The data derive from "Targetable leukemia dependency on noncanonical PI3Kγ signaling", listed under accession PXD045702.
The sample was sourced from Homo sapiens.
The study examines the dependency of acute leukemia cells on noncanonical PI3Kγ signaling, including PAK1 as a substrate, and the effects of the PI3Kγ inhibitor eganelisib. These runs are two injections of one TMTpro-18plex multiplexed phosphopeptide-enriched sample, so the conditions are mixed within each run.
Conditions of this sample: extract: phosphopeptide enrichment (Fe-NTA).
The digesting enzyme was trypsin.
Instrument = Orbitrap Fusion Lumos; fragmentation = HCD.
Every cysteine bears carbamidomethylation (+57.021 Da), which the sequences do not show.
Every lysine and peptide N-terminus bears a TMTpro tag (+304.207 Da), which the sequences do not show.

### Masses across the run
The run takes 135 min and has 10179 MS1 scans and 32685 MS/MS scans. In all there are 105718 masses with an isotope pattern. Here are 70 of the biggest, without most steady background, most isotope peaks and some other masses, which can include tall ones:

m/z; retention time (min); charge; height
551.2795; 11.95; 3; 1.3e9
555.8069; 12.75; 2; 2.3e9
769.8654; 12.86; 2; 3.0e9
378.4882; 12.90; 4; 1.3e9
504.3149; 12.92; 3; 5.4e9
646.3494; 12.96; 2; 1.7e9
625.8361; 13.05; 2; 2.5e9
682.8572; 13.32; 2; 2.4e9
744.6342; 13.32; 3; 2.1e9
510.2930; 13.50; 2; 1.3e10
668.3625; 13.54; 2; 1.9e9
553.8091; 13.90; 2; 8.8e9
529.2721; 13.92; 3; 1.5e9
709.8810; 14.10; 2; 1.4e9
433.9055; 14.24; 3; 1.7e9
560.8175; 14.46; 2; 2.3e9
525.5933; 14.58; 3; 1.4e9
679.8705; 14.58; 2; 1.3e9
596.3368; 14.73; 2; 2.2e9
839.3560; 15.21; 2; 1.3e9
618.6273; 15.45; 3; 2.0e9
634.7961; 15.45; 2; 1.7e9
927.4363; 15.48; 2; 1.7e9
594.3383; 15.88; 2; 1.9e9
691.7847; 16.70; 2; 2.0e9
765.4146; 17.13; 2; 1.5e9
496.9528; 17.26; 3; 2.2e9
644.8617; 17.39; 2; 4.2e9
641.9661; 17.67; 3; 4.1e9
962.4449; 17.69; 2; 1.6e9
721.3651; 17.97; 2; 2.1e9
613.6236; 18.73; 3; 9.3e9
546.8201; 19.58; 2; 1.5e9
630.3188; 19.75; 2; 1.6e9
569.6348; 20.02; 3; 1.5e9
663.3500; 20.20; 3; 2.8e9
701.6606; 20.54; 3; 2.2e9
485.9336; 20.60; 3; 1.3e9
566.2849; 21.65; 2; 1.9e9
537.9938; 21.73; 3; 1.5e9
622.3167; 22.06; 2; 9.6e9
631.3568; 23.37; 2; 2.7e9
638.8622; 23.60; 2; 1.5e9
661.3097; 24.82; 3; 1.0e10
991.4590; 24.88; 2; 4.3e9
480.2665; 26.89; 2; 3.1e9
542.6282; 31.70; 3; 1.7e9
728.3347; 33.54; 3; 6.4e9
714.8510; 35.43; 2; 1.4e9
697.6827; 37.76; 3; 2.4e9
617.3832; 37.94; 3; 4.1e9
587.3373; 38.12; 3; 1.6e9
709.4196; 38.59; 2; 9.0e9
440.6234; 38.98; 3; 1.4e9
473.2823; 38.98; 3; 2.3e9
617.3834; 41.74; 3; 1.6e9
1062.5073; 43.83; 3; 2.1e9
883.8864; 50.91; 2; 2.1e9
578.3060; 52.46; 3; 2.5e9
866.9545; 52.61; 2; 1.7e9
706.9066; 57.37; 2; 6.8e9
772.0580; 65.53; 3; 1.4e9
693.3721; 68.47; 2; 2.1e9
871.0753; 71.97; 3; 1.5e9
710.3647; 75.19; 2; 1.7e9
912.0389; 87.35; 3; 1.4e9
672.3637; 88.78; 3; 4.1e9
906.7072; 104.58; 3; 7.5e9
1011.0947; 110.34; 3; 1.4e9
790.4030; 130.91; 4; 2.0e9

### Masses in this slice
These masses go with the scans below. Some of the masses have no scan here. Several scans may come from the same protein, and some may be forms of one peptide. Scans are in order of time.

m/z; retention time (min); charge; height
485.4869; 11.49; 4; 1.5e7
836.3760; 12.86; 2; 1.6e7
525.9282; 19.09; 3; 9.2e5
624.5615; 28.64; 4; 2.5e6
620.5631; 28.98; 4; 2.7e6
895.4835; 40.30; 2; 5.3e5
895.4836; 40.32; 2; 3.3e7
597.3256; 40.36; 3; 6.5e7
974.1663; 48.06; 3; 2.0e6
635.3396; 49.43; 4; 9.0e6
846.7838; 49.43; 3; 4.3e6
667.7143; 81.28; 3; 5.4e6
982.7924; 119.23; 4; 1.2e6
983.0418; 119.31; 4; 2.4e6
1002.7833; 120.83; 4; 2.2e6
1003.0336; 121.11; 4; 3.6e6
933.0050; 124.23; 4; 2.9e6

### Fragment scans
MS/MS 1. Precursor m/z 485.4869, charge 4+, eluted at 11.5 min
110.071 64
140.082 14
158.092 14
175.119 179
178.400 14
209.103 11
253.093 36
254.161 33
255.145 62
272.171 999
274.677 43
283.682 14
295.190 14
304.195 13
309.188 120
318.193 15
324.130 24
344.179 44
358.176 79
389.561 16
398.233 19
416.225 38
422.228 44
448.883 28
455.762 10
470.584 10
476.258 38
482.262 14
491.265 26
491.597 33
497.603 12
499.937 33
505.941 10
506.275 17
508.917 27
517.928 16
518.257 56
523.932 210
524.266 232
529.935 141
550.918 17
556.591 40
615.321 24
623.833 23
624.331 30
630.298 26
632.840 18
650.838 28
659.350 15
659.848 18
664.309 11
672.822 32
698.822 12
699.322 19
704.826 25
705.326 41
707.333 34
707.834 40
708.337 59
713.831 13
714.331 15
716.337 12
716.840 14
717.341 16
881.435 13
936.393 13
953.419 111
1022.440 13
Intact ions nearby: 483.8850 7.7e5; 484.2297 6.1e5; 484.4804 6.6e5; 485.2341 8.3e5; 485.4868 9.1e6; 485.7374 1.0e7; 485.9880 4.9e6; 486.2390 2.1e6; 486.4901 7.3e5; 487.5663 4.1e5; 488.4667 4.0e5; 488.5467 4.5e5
Peak labels:
- 110.071: imm H
- 158.092: y1-17
- 175.119: y1
- 209.103: internal AH
- 253.093: internal HD
- 254.161: y2-18
- 255.145: y2-17
- 272.171: y2
- 274.677: b2^2+
- 309.188: b3-98^2+
- 324.130: internal DAH
- 358.176: b3^2+
- 448.883: b8^3+
- 556.591: b11^3+
- 623.833: b8-98^2+
- 624.331: b8-98^2+ 13C
- 630.298: internal PNRFD
- 659.350: b9-98^2+
- 659.848: b9-98^2+ 13C
- 664.309: b8-17^2+
- 672.822: b8^2+
- 708.337: b9^2+
Top candidate: SRS(+79.97)PNRFDAHDPR - 0.95

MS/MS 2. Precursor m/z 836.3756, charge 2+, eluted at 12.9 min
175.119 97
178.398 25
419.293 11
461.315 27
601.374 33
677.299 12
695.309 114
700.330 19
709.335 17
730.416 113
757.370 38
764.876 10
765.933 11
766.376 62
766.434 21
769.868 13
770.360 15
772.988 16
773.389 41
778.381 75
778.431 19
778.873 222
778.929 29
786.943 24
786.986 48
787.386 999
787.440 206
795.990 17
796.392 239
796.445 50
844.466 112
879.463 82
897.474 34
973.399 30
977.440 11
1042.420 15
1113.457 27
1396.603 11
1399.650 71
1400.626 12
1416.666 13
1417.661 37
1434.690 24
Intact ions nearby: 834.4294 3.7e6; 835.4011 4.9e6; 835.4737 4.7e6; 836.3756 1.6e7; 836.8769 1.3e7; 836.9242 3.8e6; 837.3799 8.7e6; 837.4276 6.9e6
Peak labels:
- 175.119: y1
- 461.315: b1
- 601.374: b3-98
- 677.299: y5-18
- 695.309: y5
- 700.330: b9-98^2+
- 787.386: p-98^2+
- 879.463: b5-98
- 973.399: y7
- 977.440: b5
- 1042.420: y8-98
- 1113.457: y9-98
- 1399.650: b9-98
Top candidate: RAS(+79.97)YDYNQDR - 0.99

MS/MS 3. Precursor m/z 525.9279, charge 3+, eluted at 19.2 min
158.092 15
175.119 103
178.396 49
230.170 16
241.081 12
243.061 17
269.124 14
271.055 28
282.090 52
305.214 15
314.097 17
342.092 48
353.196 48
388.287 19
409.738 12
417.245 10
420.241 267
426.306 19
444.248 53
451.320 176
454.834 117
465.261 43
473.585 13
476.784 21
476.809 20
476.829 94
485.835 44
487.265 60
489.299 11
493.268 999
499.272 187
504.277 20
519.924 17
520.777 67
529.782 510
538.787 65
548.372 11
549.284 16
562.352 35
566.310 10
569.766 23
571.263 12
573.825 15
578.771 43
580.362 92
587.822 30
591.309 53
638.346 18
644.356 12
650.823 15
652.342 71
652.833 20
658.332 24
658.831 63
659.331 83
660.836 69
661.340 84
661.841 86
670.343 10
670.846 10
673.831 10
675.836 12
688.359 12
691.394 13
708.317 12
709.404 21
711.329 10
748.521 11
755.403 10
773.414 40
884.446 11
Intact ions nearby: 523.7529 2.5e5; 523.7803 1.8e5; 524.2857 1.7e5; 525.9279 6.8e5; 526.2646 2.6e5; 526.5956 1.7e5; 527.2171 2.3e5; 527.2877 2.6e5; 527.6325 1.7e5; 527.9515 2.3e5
Peak labels:
- 158.092: y1-17
- 175.119: y1
- 305.214: intact tag
- 353.196: b3^2+
- 409.738: b4^2+
- 417.245: y3
- 420.241: b1
- 444.248: b5-98^2+
- 465.261: y8-98^2+
- 493.268: p-98^3+
- 504.277: y4
- 519.924: p-18^3+
- 529.782: y9-98^2+
- 549.284: b2
- 569.766: y9-18^2+
- 571.263: b7-18^2+
- 578.771: y9^2+
- 587.822: b8-98^2+
- 591.309: y5
- 652.342: b9-98^2+
- 688.359: b3-17
- 773.414: y7-98
Top candidate: DERLS(+79.97)SSLER - 0.99

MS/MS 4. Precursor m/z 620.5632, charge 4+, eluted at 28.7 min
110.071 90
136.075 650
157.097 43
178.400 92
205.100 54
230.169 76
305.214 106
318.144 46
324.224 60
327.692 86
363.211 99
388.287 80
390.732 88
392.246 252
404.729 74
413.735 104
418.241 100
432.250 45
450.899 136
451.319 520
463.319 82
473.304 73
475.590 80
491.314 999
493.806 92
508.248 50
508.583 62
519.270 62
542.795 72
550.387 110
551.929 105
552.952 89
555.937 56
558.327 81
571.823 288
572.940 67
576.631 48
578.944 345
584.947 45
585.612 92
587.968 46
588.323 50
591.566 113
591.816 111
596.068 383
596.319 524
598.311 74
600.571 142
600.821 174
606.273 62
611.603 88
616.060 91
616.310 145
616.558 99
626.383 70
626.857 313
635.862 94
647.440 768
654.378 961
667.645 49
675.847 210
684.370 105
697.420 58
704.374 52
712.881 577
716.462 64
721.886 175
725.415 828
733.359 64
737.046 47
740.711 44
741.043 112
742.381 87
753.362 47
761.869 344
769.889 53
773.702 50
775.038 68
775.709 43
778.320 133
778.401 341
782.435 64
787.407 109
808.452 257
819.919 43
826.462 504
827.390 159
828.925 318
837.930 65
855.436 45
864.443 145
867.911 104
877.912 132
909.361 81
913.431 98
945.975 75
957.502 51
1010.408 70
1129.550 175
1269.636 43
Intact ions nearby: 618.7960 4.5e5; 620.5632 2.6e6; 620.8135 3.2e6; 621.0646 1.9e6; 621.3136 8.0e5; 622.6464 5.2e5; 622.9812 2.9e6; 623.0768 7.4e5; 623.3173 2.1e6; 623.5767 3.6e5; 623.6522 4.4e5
Peak labels:
- 110.071: imm H
- 136.075: imm Y
- 305.214: intact tag
- 324.224: y3^2+
- 392.246: b1
- 450.899: y8^3+
- 451.319: y1
- 463.319: a2
- 473.304: b2-18
- 491.314: b2
- 493.806: y6-98^2+
- 508.248: y10^3+
- 508.583: y10^3+ 13C
- 542.795: y6^2+
- 550.387: y2
- 551.929: y11^3+
- 555.937: b12^3+
- 558.327: y7-98^2+
- 585.612: y12^3+
- 596.068: p-98^4+
- 596.319: p-98^4+ 13C
- 598.311: y7-18^2+
- 611.603: b13^3+
- 616.060: p-18^4+
- 616.310: p-17^4+
- 616.558: p-17^4+ 13C
- 626.383: a3
- 626.857: y8-98^2+
- 647.440: y3
- 654.378: b3
- 675.847: y8^2+
- 684.370: y9-98^2+
- 697.420: a4
- 712.881: y10-98^2+
- 716.462: y4-98
- 725.415: b4
- 733.359: y9^2+
- 753.362: y10-17^2+
- 761.869: y10^2+
- 778.401: y11-98^2+
- 808.452: b5-18
- 826.462: b5
- 827.390: y11^2+
- 828.925: y12-98^2+
- 864.443: y13-98^2+
- 867.911: b13-98^2+
- 877.912: y12^2+
- 913.431: y13^2+
- 945.975: y14-98^2+
- 957.502: b6
- 1129.550: b8
Top candidate: SVYATMGDHENRS(+79.97)PVK - 0.99

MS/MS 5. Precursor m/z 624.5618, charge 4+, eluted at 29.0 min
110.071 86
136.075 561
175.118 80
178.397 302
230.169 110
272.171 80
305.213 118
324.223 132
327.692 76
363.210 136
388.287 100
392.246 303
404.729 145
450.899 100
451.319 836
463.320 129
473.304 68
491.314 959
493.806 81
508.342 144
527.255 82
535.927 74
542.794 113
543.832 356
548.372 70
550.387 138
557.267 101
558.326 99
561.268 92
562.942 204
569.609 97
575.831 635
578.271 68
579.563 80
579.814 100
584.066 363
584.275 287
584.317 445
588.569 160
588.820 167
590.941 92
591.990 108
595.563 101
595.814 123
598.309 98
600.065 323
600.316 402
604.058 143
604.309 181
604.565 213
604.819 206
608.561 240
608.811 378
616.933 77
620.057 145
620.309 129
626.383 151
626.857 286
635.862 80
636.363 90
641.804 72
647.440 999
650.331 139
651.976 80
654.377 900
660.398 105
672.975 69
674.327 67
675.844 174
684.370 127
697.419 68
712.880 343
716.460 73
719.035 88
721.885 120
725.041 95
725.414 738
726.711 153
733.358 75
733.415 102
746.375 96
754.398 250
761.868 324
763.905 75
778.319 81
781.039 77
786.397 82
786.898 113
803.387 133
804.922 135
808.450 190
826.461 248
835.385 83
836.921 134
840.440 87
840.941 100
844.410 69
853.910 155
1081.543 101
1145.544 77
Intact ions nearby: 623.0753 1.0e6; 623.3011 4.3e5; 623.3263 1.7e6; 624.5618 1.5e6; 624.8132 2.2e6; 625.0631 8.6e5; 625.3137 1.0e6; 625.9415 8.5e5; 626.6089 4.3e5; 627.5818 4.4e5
Compared with scan 4, the neutral mass is about 15.99 Da heavier. Recurring here: that scan's y2, y3, y3^2+, y6^2+, y8^2+, y8^3+, y9^2+ and y10^2+. Shifted by that mass, divided by the ion's charge: that scan's b8 to 1145.544, b12^3+ to 561.268, b13^3+ to 616.933, y11^2+ to 835.385, y12^3+ to 590.941.
Peak labels:
- 110.071: imm H
- 136.075: imm Y
- 305.213: intact tag
- 324.223: y3^2+
- 392.246: b1
- 450.899: y8^3+
- 451.319: y1
- 463.320: a2
- 473.304: b2-18
- 491.314: b2
- 493.806: y6-98^2+
- 542.794: y6^2+
- 550.387: y2
- 558.326: y7-98^2+
- 561.268: b12^3+
- 590.941: y12^3+
- 598.309: y7-18^2+
- 600.065: p-98^4+
- 600.316: p-98^4+ 13C
- 608.561: p-64^4+
- 608.811: p-64^4+ 13C
- 616.933: b13^3+
- 620.057: p-18^4+
- 620.309: p-17^4+
- 626.383: a3
- 626.857: y8-98^2+
- 636.363: b3-18
- 641.804: b9^2+
- 647.440: y3
- 654.377: b3
- 675.844: y8^2+
- 684.370: y9-98^2+
- 697.419: a4
- 712.880: y10-98^2+
- 716.460: y4-98
- 725.414: b4
- 733.358: y9^2+
- 761.868: y10^2+
- 786.397: y11-98^2+
- 786.898: y11-98^2+ 13C
- 803.387: y11-64^2+
- 808.450: b5-18
- 826.461: b5
- 835.385: y11^2+
- 836.921: y12-98^2+
- 1081.543: b8-64
- 1145.544: b8
Top candidate: SVYATM(+15.99)GDHENRS(+79.97)PVK - 0.99

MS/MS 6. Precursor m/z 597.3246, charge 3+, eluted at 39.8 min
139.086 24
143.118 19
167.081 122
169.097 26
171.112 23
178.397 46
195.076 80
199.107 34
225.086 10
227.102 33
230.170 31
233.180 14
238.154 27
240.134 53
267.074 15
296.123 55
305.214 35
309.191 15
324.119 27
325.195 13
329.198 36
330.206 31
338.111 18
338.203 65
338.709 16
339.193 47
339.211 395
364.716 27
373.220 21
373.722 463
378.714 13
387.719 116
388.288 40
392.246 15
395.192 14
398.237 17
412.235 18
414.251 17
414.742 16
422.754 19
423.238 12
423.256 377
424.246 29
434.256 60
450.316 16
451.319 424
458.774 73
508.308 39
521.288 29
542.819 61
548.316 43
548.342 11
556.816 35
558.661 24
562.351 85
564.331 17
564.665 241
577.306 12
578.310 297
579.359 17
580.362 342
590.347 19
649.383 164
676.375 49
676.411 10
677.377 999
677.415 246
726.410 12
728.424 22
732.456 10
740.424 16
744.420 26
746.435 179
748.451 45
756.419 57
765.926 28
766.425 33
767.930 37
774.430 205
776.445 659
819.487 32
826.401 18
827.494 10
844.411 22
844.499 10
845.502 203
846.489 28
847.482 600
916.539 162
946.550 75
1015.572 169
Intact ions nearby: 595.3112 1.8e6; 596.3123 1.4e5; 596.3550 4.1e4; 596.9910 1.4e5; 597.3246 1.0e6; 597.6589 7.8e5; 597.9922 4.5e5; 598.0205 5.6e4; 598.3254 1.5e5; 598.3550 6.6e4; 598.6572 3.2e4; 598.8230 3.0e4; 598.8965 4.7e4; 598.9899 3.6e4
Peak labels:
- 143.118: internal VA-28
- 171.112: internal VA
- 199.107: internal PE-28
- 227.102: internal PE
- 267.074: internal VS(+79.97)
- 305.214: intact tag
- 330.206: y3-18^2+
- 338.111: internal AVS(+79.97)
- 339.211: y3^2+
- 373.722: y4-98^2+
- 423.256: y5-98^2+
- 434.256: b1
- 451.319: y1
- 458.774: y6-98^2+
- 508.308: y7-98^2+
- 521.288: b2
- 562.351: y2-18
- 564.665: p-98^3+
- 578.310: b3
- 580.362: y2
- 649.383: a4
- 677.377: b4
- 677.415: y3
- 746.435: y4-98
- 748.451: a5
- 776.445: b5
- 819.487: a6
- 826.401: y4-18
- 844.411: y4
- 845.502: y5-98
- 847.482: b6
- 916.539: y6-98
- 946.550: b7
- 1015.572: b8-98
Top candidate: ESGVVAVS(+79.97)PEK - 0.99

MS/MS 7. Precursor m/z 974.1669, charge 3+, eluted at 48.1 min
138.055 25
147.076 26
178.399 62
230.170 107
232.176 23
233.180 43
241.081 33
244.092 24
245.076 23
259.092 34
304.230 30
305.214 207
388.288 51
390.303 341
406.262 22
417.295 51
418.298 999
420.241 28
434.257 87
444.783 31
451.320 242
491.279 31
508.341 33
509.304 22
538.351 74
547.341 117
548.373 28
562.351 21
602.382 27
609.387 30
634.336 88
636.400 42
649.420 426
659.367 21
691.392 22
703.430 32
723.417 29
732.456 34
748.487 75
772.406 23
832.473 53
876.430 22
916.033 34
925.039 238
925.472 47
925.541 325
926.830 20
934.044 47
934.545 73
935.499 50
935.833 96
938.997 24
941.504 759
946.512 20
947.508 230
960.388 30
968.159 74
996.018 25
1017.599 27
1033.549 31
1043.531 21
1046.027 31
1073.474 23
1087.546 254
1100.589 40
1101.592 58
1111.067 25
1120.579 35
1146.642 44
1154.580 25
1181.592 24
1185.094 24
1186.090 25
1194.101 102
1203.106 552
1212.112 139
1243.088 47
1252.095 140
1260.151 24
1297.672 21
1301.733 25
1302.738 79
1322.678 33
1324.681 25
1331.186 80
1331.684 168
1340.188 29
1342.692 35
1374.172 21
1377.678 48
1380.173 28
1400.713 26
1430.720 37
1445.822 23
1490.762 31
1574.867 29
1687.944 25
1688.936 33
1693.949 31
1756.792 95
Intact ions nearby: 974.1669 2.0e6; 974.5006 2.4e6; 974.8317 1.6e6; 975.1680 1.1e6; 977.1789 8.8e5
Peak labels:
- 241.081: internal EE-18
- 244.092: internal EN
- 259.092: internal EE
- 305.214: intact tag
- 390.303: a1
- 418.298: b1
- 444.783: y5-98^2+
- 451.320: y1
- 509.304: y6-98^2+
- 602.382: b3
- 649.420: y3
- 703.430: b4
- 723.417: y10-98^2+
- 732.456: y4-98
- 772.406: y10^2+
- 832.473: b5
- 938.997: y14-98^2+
- 941.504: p-98^3+
- 946.512: b6
- 968.159: p-18^3+
- 996.018: y15-98^2+
- 1017.599: y6-98
- 1033.549: b7
- 1046.027: b16^2+
- 1087.546: b17-98^2+
- 1111.067: y17-98^2+
- 1120.579: b8
- 1146.642: y7-98
- 1154.580: y18-98^2+
- 1203.106: y19-98^2+
- 1243.088: y19-18^2+
- 1252.095: y19^2+
- 1377.678: b10
- 1430.720: y9
- 1445.822: y10-98
- 1490.762: b11
- 1574.867: y11-98
Top candidate: IPSTENSSQEISVEERT(+79.97)PTK - 0.99

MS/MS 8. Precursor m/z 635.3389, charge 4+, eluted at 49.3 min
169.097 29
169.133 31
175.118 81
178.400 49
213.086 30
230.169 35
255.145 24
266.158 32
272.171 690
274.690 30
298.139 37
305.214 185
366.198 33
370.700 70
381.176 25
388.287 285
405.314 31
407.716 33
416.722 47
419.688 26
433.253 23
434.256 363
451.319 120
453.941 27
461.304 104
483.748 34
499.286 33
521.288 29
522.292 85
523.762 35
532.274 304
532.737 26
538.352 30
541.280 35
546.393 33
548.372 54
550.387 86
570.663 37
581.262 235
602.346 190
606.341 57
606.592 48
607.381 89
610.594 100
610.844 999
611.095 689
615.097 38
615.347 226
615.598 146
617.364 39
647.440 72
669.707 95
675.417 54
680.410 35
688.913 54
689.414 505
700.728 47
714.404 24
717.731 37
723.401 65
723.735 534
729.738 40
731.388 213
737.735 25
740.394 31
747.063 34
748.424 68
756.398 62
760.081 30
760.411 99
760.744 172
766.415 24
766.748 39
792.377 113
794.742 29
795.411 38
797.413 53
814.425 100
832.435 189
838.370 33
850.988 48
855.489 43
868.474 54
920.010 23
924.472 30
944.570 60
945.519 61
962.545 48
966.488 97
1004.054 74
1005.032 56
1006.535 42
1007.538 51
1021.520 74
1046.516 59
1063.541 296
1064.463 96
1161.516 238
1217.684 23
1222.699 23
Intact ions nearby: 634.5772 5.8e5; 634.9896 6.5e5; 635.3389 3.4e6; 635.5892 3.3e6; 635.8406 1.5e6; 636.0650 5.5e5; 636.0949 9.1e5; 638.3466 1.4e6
Peak labels:
- 169.097: internal PA
- 175.118: y1
- 255.145: y2-17
- 272.171: y2
- 298.139: y4^2+
- 305.214: intact tag
- 370.700: y6-98^2+
- 381.176: internal PPEG
- 419.688: y6^2+
- 434.256: b1
- 483.748: y8-98^2+
- 532.274: y9-98^2+
- 532.737: y8^2+
- 546.393: internal LK
- 581.262: y9^2+
- 602.346: b3
- 610.844: p-98^4+
- 611.095: p-98^4+ 13C
- 647.440: internal TLK
- 680.410: b7-18^2+
- 689.414: b7^2+
- 700.728: b13^3+
- 731.388: b4
- 740.394: y6-98
- 748.424: y10-98^2+
- 756.398: b14^3+
- 797.413: y10^2+
- 814.425: b5-18
- 832.435: b5
- 838.370: y6
- 850.988: b10^2+
- 855.489: y12-98^2+
- 920.010: y13-98^2+
- 944.570: internal PAETLK
- 945.519: b6
- 966.488: y8-98
- 1004.054: y15-98^2+
- 1063.541: y9-98
- 1064.463: y8
- 1161.516: y9
Top candidate: EPAETLKPPEGWRS(+79.97)PR - 0.99

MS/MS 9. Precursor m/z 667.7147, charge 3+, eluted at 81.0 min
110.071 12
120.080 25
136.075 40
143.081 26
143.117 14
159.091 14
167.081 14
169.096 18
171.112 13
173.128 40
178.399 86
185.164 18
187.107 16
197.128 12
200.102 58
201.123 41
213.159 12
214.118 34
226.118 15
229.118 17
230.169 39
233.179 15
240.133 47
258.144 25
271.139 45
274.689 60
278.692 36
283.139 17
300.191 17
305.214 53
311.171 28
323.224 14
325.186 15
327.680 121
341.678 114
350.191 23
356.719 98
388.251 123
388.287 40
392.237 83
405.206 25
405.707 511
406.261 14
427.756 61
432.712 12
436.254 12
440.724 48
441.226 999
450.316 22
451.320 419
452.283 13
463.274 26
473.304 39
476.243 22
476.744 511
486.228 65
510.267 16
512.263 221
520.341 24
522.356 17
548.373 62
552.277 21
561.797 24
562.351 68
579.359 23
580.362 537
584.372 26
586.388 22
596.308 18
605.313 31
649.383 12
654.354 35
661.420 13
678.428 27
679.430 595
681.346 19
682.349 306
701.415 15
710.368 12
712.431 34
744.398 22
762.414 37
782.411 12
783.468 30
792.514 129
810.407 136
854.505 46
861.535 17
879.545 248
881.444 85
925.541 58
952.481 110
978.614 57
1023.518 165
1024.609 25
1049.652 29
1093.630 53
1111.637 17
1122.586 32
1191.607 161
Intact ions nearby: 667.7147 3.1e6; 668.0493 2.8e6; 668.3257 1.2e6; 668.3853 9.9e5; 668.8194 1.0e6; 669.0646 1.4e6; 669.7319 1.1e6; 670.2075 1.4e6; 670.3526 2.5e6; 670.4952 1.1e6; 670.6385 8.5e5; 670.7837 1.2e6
Peak labels:
- 143.081: internal AA
- 143.117: internal AV-28
- 169.096: internal VS-18
- 171.112: internal AV
- 173.128: internal SI-28
- 185.164: internal IV-28
- 187.107: internal VS
- 197.128: internal PV
- 200.102: internal QA
- 201.123: internal SI
- 213.159: internal IV
- 214.118: internal AAA
- 229.118: internal VE
- 240.133: internal AVS-18
- 258.144: internal AVS
- 271.139: internal QAA
- 300.191: internal VSI
- 305.214: intact tag
- 325.186: internal PVQ
- 388.251: y4-17^2+
- 451.320: y1
- 486.228: b1
- 562.351: y2-18
- 580.362: y2
- 584.372: b3-98
- 654.354: a3
- 661.420: y3-18
- 679.430: y3
- 682.349: b3
- 701.415: y11-17^2+
- 712.431: b4-98
- 782.411: a4
- 783.468: b5-98
- 792.514: y4
- 810.407: b4
- 854.505: b6-98
- 861.535: y5-18
- 879.545: y5
- 881.444: b5
- 925.541: b7-98
- 952.481: b6
- 978.614: y6
- 1023.518: b7
- 1024.609: b8-98
- 1049.652: y7
- 1111.637: b9-98
- 1122.586: b8
- 1191.607: b9-18
Top candidate: T(+79.97)PVQAAAVSIVEK - 0.99

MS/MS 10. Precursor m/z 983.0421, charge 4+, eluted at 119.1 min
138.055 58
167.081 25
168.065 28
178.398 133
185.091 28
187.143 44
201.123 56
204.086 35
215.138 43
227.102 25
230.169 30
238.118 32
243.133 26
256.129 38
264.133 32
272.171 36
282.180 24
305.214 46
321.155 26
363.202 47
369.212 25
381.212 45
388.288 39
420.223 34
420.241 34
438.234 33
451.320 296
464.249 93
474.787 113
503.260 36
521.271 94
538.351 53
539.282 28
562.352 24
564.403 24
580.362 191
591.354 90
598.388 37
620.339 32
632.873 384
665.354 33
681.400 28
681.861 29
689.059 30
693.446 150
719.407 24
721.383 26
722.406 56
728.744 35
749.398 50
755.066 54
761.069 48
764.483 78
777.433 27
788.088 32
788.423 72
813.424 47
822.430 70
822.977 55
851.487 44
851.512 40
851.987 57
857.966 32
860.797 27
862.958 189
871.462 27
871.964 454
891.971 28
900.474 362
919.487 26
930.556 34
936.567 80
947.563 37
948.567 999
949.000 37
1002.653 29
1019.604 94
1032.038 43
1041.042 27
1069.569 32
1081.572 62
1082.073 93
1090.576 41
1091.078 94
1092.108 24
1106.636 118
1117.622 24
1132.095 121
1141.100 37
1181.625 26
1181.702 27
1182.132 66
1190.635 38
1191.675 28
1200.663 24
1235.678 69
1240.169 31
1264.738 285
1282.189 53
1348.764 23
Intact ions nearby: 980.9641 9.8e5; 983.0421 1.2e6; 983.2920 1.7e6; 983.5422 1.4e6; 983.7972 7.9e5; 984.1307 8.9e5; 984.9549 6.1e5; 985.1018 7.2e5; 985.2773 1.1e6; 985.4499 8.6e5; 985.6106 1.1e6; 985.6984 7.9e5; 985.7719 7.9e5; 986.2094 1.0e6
Peak labels:
- 167.081: internal PS-18
- 185.091: internal PS
- 187.143: internal TL-28
- 201.123: internal VT
- 215.138: internal TL
- 238.118: internal SAP-18
- 243.133: internal EL
- 256.129: internal SAP
- 305.214: intact tag
- 369.212: internal PSAL
- 381.212: internal PPSV
- 420.241: b1
- 438.234: internal PPSVG
- 451.320: y1
- 474.787: y6^2+
- 562.352: y2-18
- 580.362: y2
- 591.354: b5^2+
- 632.873: b6-98^2+
- 681.400: b7-98^2+
- 681.861: b6^2+
- 693.446: y3
- 721.383: b7-18^2+
- 749.398: b4
- 764.483: y4
- 813.424: b9-18^2+
- 822.430: b9^2+
- 822.977: b10-98^2+
- 851.487: b11-98^2+
- 851.512: y5
- 851.987: b11-98^2+ 13C
- 862.958: b10-18^2+
- 871.964: b10^2+
- 900.474: b11^2+
- 930.556: y6-18
- 948.567: y6
- 949.000: b12^2+
- 1019.604: y7
- 1032.038: b14-18^2+
- 1041.042: b14^2+
- 1081.572: b15-18^2+
- 1082.073: b15-17^2+
- 1090.576: b15^2+
- 1091.078: b15^2+ 13C
- 1092.108: b16-98^2+
- 1106.636: y8
- 1132.095: b16-18^2+
- 1141.100: b16^2+
- 1181.625: b17-18^2+
- 1181.702: b5
- 1182.132: b17-17^2+
- 1190.635: b17^2+
- 1235.678: y9
- 1240.169: b18^2+
- 1264.738: b6-98
- 1282.189: b19-17^2+
- 1348.764: y10
Top candidate: DSELKT(+79.97)PPSVGPPSVTVVTLESAPSALEK isolated at M+1 - 0.99

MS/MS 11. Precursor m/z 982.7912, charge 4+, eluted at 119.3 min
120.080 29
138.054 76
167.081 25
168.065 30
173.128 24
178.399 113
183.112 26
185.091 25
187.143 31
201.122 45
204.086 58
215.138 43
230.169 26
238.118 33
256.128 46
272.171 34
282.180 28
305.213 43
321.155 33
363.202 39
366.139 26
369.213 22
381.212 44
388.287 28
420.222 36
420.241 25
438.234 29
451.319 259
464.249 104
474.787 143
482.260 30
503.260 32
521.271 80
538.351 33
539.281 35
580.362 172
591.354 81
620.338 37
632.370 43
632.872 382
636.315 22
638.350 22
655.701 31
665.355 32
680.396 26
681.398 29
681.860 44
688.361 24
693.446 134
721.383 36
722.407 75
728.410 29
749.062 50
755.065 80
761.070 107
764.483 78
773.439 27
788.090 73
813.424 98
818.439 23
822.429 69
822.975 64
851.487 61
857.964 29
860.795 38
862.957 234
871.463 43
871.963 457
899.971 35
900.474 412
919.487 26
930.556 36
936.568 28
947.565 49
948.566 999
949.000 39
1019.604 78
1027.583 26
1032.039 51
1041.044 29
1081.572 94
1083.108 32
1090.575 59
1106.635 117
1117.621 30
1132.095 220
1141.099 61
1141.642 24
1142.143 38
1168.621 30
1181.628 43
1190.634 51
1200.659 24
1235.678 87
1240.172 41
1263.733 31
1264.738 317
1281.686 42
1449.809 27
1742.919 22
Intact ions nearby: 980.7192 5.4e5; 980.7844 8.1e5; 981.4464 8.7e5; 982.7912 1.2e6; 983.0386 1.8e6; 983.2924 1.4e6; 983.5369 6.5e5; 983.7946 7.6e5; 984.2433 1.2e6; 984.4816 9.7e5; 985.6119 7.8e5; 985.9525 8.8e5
Peak labels:
- 167.081: internal PS-18
- 173.128: internal VT-28
- 183.112: internal VT-18
- 185.091: internal PS
- 187.143: internal TL-28
- 201.122: internal VT
- 215.138: internal TL
- 238.118: internal SAP-18
- 256.128: internal SAP
- 305.213: intact tag
- 369.213: internal PSAL
- 381.212: internal PPSV
- 420.241: b1
- 438.234: internal PPSVG
- 451.319: y1
- 474.787: y6^2+
- 482.260: internal PPSVT
- 580.362: y2
- 591.354: b5^2+
- 632.872: b6-98^2+
- 636.315: b3
- 681.398: b7-98^2+
- 681.860: b6^2+
- 693.446: y3
- 721.383: b7-18^2+
- 764.483: y4
- 773.439: b9-98^2+
- 813.424: b9-18^2+
- 822.429: b9^2+
- 822.975: b10-98^2+
- 851.487: b11-98^2+
- 862.957: b10-18^2+
- 871.963: b10^2+
- 900.474: b11^2+
- 930.556: y6-18
- 948.566: y6
- 949.000: b12^2+
- 1019.604: y7
- 1032.039: b14-18^2+
- 1041.044: b14^2+
- 1081.572: b15-18^2+
- 1090.575: b15^2+
- 1106.635: y8
- 1132.095: b16-18^2+
- 1141.099: b16^2+
- 1141.642: b17-98^2+
- 1142.143: b17-98^2+ 13C
- 1181.628: b17-18^2+
- 1190.634: b17^2+
- 1235.678: y9
- 1240.172: b18^2+
- 1264.738: b6-98
- 1281.686: b19-18^2+
- 1449.809: y11
- 1742.919: b10
Top candidate: DSELKT(+79.97)PPSVGPPSVTVVTLESAPSALEK - 0.98

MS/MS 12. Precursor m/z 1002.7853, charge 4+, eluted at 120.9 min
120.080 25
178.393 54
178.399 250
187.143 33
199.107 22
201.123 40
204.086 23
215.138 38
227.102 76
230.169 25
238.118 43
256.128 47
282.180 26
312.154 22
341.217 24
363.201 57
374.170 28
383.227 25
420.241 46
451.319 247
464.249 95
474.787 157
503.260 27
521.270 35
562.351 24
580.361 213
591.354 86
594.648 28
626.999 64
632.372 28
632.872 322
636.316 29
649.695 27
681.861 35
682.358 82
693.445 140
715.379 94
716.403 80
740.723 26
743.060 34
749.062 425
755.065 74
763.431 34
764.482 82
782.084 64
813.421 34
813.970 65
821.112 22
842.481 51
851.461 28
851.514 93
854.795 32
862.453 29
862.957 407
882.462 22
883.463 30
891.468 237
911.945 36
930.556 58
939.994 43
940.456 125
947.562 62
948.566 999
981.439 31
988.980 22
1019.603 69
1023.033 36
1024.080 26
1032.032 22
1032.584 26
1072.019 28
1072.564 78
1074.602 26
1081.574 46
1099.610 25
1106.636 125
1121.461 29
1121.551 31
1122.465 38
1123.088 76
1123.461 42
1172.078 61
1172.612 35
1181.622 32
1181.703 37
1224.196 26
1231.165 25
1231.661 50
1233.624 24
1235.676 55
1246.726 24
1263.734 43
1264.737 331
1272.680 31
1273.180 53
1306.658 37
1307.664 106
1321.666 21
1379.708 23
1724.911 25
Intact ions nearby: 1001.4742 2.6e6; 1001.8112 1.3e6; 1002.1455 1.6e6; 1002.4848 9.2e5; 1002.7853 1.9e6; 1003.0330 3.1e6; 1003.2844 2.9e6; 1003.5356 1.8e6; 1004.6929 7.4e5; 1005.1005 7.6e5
Against scan 11, this peptide measures about 79.98 Da heavier. Shared peaks include scan 11's y2, y3, y4, y6, y6^2+, y7, y8 and y9. Shifted by that mass, divided by the ion's charge: scan 11's b10^2+ to 911.945, b11^2+ to 940.456, b12^2+ to 988.980.
Peak labels:
- 187.143: internal TL-28
- 201.123: internal VT
- 215.138: internal TL
- 238.118: internal SAP-18
- 256.128: internal SAP
- 420.241: b1
- 451.319: y1
- 474.787: y6^2+
- 562.351: y2-18
- 580.361: y2
- 591.354: b5^2+
- 632.872: b6-98^2+
- 636.316: b3
- 681.861: b6^2+
- 693.445: y3
- 716.403: y11-18^2+
- 764.482: y4
- 813.421: b9-98^2+
- 851.514: y5
- 862.957: b10-98^2+
- 891.468: b11-98^2+
- 911.945: b10^2+
- 930.556: y6-18
- 939.994: b12-98^2+
- 940.456: b11^2+
- 948.566: y6
- 988.980: b12^2+
- 1019.603: y7
- 1032.032: b14-98^2+
- 1072.019: b14-18^2+
- 1081.574: b15-98^2+
- 1106.636: y8
- 1121.551: b15-18^2+
- 1172.078: b16-18^2+
- 1181.622: b17-98^2+
- 1181.703: b5
- 1231.165: b18-98^2+
- 1231.661: b18-98^2+ 13C
- 1235.676: y9
- 1264.737: b6-98
- 1321.666: b19-18^2+
- 1724.911: b10-98
Top candidate: DSELKT(+79.97)PPS(+79.97)VGPPSVTVVTLESAPSALEK - 0.99

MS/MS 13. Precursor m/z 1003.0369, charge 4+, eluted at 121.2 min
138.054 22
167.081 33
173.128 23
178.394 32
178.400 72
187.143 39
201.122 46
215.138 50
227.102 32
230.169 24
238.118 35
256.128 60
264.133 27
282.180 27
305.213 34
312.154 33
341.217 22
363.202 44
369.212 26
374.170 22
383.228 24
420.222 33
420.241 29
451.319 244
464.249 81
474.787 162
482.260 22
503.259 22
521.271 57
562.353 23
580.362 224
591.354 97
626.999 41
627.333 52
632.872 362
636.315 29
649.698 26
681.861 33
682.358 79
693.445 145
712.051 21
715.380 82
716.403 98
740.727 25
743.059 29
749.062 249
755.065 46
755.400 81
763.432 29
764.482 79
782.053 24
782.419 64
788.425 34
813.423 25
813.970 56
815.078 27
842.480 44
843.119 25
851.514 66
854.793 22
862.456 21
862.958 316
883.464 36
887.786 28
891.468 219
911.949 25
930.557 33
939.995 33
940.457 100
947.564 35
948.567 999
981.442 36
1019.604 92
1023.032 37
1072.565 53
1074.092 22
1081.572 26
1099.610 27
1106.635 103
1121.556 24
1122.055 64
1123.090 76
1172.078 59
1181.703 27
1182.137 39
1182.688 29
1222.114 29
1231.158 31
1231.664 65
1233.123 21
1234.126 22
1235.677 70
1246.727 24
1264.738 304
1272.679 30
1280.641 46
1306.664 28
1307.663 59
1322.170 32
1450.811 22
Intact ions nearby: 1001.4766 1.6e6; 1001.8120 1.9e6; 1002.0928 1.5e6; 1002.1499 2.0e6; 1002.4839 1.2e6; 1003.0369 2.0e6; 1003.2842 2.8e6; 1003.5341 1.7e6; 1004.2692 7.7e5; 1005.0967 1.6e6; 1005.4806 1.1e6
Peak labels:
- 173.128: internal VT-28
- 187.143: internal TL-28
- 201.122: internal VT
- 215.138: internal TL
- 238.118: internal SAP-18
- 256.128: internal SAP
- 305.213: intact tag
- 369.212: internal PSAL
- 420.241: b1
- 451.319: y1
- 474.787: y6^2+
- 482.260: internal PPSVT
- 562.353: y2-18
- 580.362: y2
- 591.354: b5^2+
- 632.872: b6-98^2+
- 636.315: b3
- 681.861: b6^2+
- 682.358: b6^2+ 13C
- 693.445: y3
- 716.403: y11-18^2+
- 764.482: y4
- 813.423: b9-98^2+
- 851.514: y5
- 862.958: b10-98^2+
- 891.468: b11-98^2+
- 911.949: b10^2+
- 930.557: y6-18
- 939.995: b12-98^2+
- 940.457: b11^2+
- 948.567: y6
- 1019.604: y7
- 1081.572: b15-98^2+
- 1106.635: y8
- 1121.556: b15-18^2+
- 1122.055: b15-17^2+
- 1172.078: b16-18^2+
- 1181.703: b5
- 1222.114: b17-17^2+
- 1231.158: b18-98^2+
- 1231.664: b18-98^2+ 13C
- 1235.677: y9
- 1264.738: b6-98
- 1322.170: b19-17^2+
Top candidate: DSELKT(+79.97)PPS(+79.97)VGPPSVTVVTLESAPSALEK isolated at M+1 - 0.99

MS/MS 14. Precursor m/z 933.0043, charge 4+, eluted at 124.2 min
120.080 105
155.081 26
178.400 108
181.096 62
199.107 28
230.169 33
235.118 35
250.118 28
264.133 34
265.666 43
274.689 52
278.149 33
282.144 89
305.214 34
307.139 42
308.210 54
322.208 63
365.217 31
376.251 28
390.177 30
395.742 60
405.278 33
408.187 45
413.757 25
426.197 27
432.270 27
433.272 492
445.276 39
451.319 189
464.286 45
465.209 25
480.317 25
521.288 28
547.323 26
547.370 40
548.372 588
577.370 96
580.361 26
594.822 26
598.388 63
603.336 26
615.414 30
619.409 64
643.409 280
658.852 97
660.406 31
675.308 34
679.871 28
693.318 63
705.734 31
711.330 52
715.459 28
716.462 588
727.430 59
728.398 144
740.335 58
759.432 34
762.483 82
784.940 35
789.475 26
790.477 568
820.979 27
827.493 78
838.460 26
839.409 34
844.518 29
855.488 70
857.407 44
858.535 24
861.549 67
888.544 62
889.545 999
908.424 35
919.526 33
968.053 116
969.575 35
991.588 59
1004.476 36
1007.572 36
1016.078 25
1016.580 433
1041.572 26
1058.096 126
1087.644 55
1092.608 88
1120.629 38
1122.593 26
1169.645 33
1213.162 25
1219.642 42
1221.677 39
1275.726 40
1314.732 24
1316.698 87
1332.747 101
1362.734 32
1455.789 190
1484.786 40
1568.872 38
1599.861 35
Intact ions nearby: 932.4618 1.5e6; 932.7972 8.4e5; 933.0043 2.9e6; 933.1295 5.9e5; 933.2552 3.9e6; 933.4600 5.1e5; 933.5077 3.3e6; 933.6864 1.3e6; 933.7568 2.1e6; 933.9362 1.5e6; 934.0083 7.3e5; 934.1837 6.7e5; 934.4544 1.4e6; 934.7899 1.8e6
Peak labels:
- 120.080: imm F
- 155.081: internal GP
- 181.096: internal PT-18
- 199.107: internal PT
- 235.118: internal PH
- 274.689: y2^2+
- 305.214: intact tag
- 365.217: internal PPGL
- 405.278: a1
- 433.272: b1
- 451.319: y1
- 464.286: internal PPGLV
- 465.209: internal PHTE
- 480.317: internal PGLVL
- 548.372: y2
- 577.370: internal PPGLVL
- 615.414: a3
- 619.409: y3
- 643.409: b3
- 679.871: y9^2+
- 716.462: y4
- 728.398: y10^2+
- 740.335: internal PHTEFQ
- 762.483: a4
- 784.940: y11^2+
- 790.477: b4
- 827.493: y5-17
- 844.518: y5
- 861.549: a5
- 889.545: b5
- 919.526: y14^2+
- 968.053: y15^2+
- 969.575: b6-17
- 991.588: y6
- 1007.572: y16-18^2+
- 1016.580: y16^2+
- 1058.096: y17-98^2+
- 1087.644: b7
- 1120.629: y7
- 1221.677: y8
- 1275.726: b9
- 1314.732: b10-18
- 1332.747: b10
- 1455.789: y10
- 1568.872: y11
- 1599.861: b13-98
Top candidate: QPLFVPTTSGPST(+79.97)PPGLVLPHTEFQPAPK - 0.90; alternatively QPLFVPTTSGPS(+79.97)TPPGLVLPHTEFQPAPK - 0.10
The doubt is over which residue is modified.

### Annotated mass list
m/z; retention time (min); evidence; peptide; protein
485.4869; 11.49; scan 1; SRS(+79.97)PNRFDAHDPR; SPEN
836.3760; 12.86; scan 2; RAS(+79.97)YDYNQDR; SPEN
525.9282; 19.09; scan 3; DERLS(+79.97)SSLER; SPEN
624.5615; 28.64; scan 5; SVYATM(+15.99)GDHENRS(+79.97)PVK; SPEN
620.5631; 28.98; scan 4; SVYATMGDHENRS(+79.97)PVK; SPEN
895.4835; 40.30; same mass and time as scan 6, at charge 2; ESGVVAVS(+79.97)PEK; SPEN
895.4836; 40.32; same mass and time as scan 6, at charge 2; ESGVVAVS(+79.97)PEK; SPEN
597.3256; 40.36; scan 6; ESGVVAVS(+79.97)PEK; SPEN
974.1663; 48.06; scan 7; IPSTENSSQEISVEERT(+79.97)PTK; SPEN
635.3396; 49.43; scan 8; EPAETLKPPEGWRS(+79.97)PR; SPEN
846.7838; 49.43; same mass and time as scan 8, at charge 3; EPAETLKPPEGWRS(+79.97)PR; SPEN
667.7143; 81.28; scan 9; T(+79.97)PVQAAAVSIVEK; SPEN
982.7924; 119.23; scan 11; DSELKT(+79.97)PPSVGPPSVTVVTLESAPSALEK; SPEN
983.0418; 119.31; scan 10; DSELKT(+79.97)PPSVGPPSVTVVTLESAPSALEK isolated at M+1; SPEN
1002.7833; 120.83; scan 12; DSELKT(+79.97)PPS(+79.97)VGPPSVTVVTLESAPSALEK; SPEN
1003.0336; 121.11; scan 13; DSELKT(+79.97)PPS(+79.97)VGPPSVTVVTLESAPSALEK isolated at M+1; SPEN
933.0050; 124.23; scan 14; QPLFVPTTSGPST(+79.97)PPGLVLPHTEFQPAPK (site uncertain); SPEN

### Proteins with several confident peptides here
- Scans 1, 2, 3, 4, 5, 6, 7, 8, 9, 10, 11, 12, 13 and 14: 10 peptides of Msx2-interacting protein (SPEN, Q96T58). These scans cover residues 188-200, 621-630, 1419-1428, 1628-1656, 1826-1838, 1906-1921, 1970-1985, 2113-2123, 2405-2424 and 3455-3483 of its 3664 residues.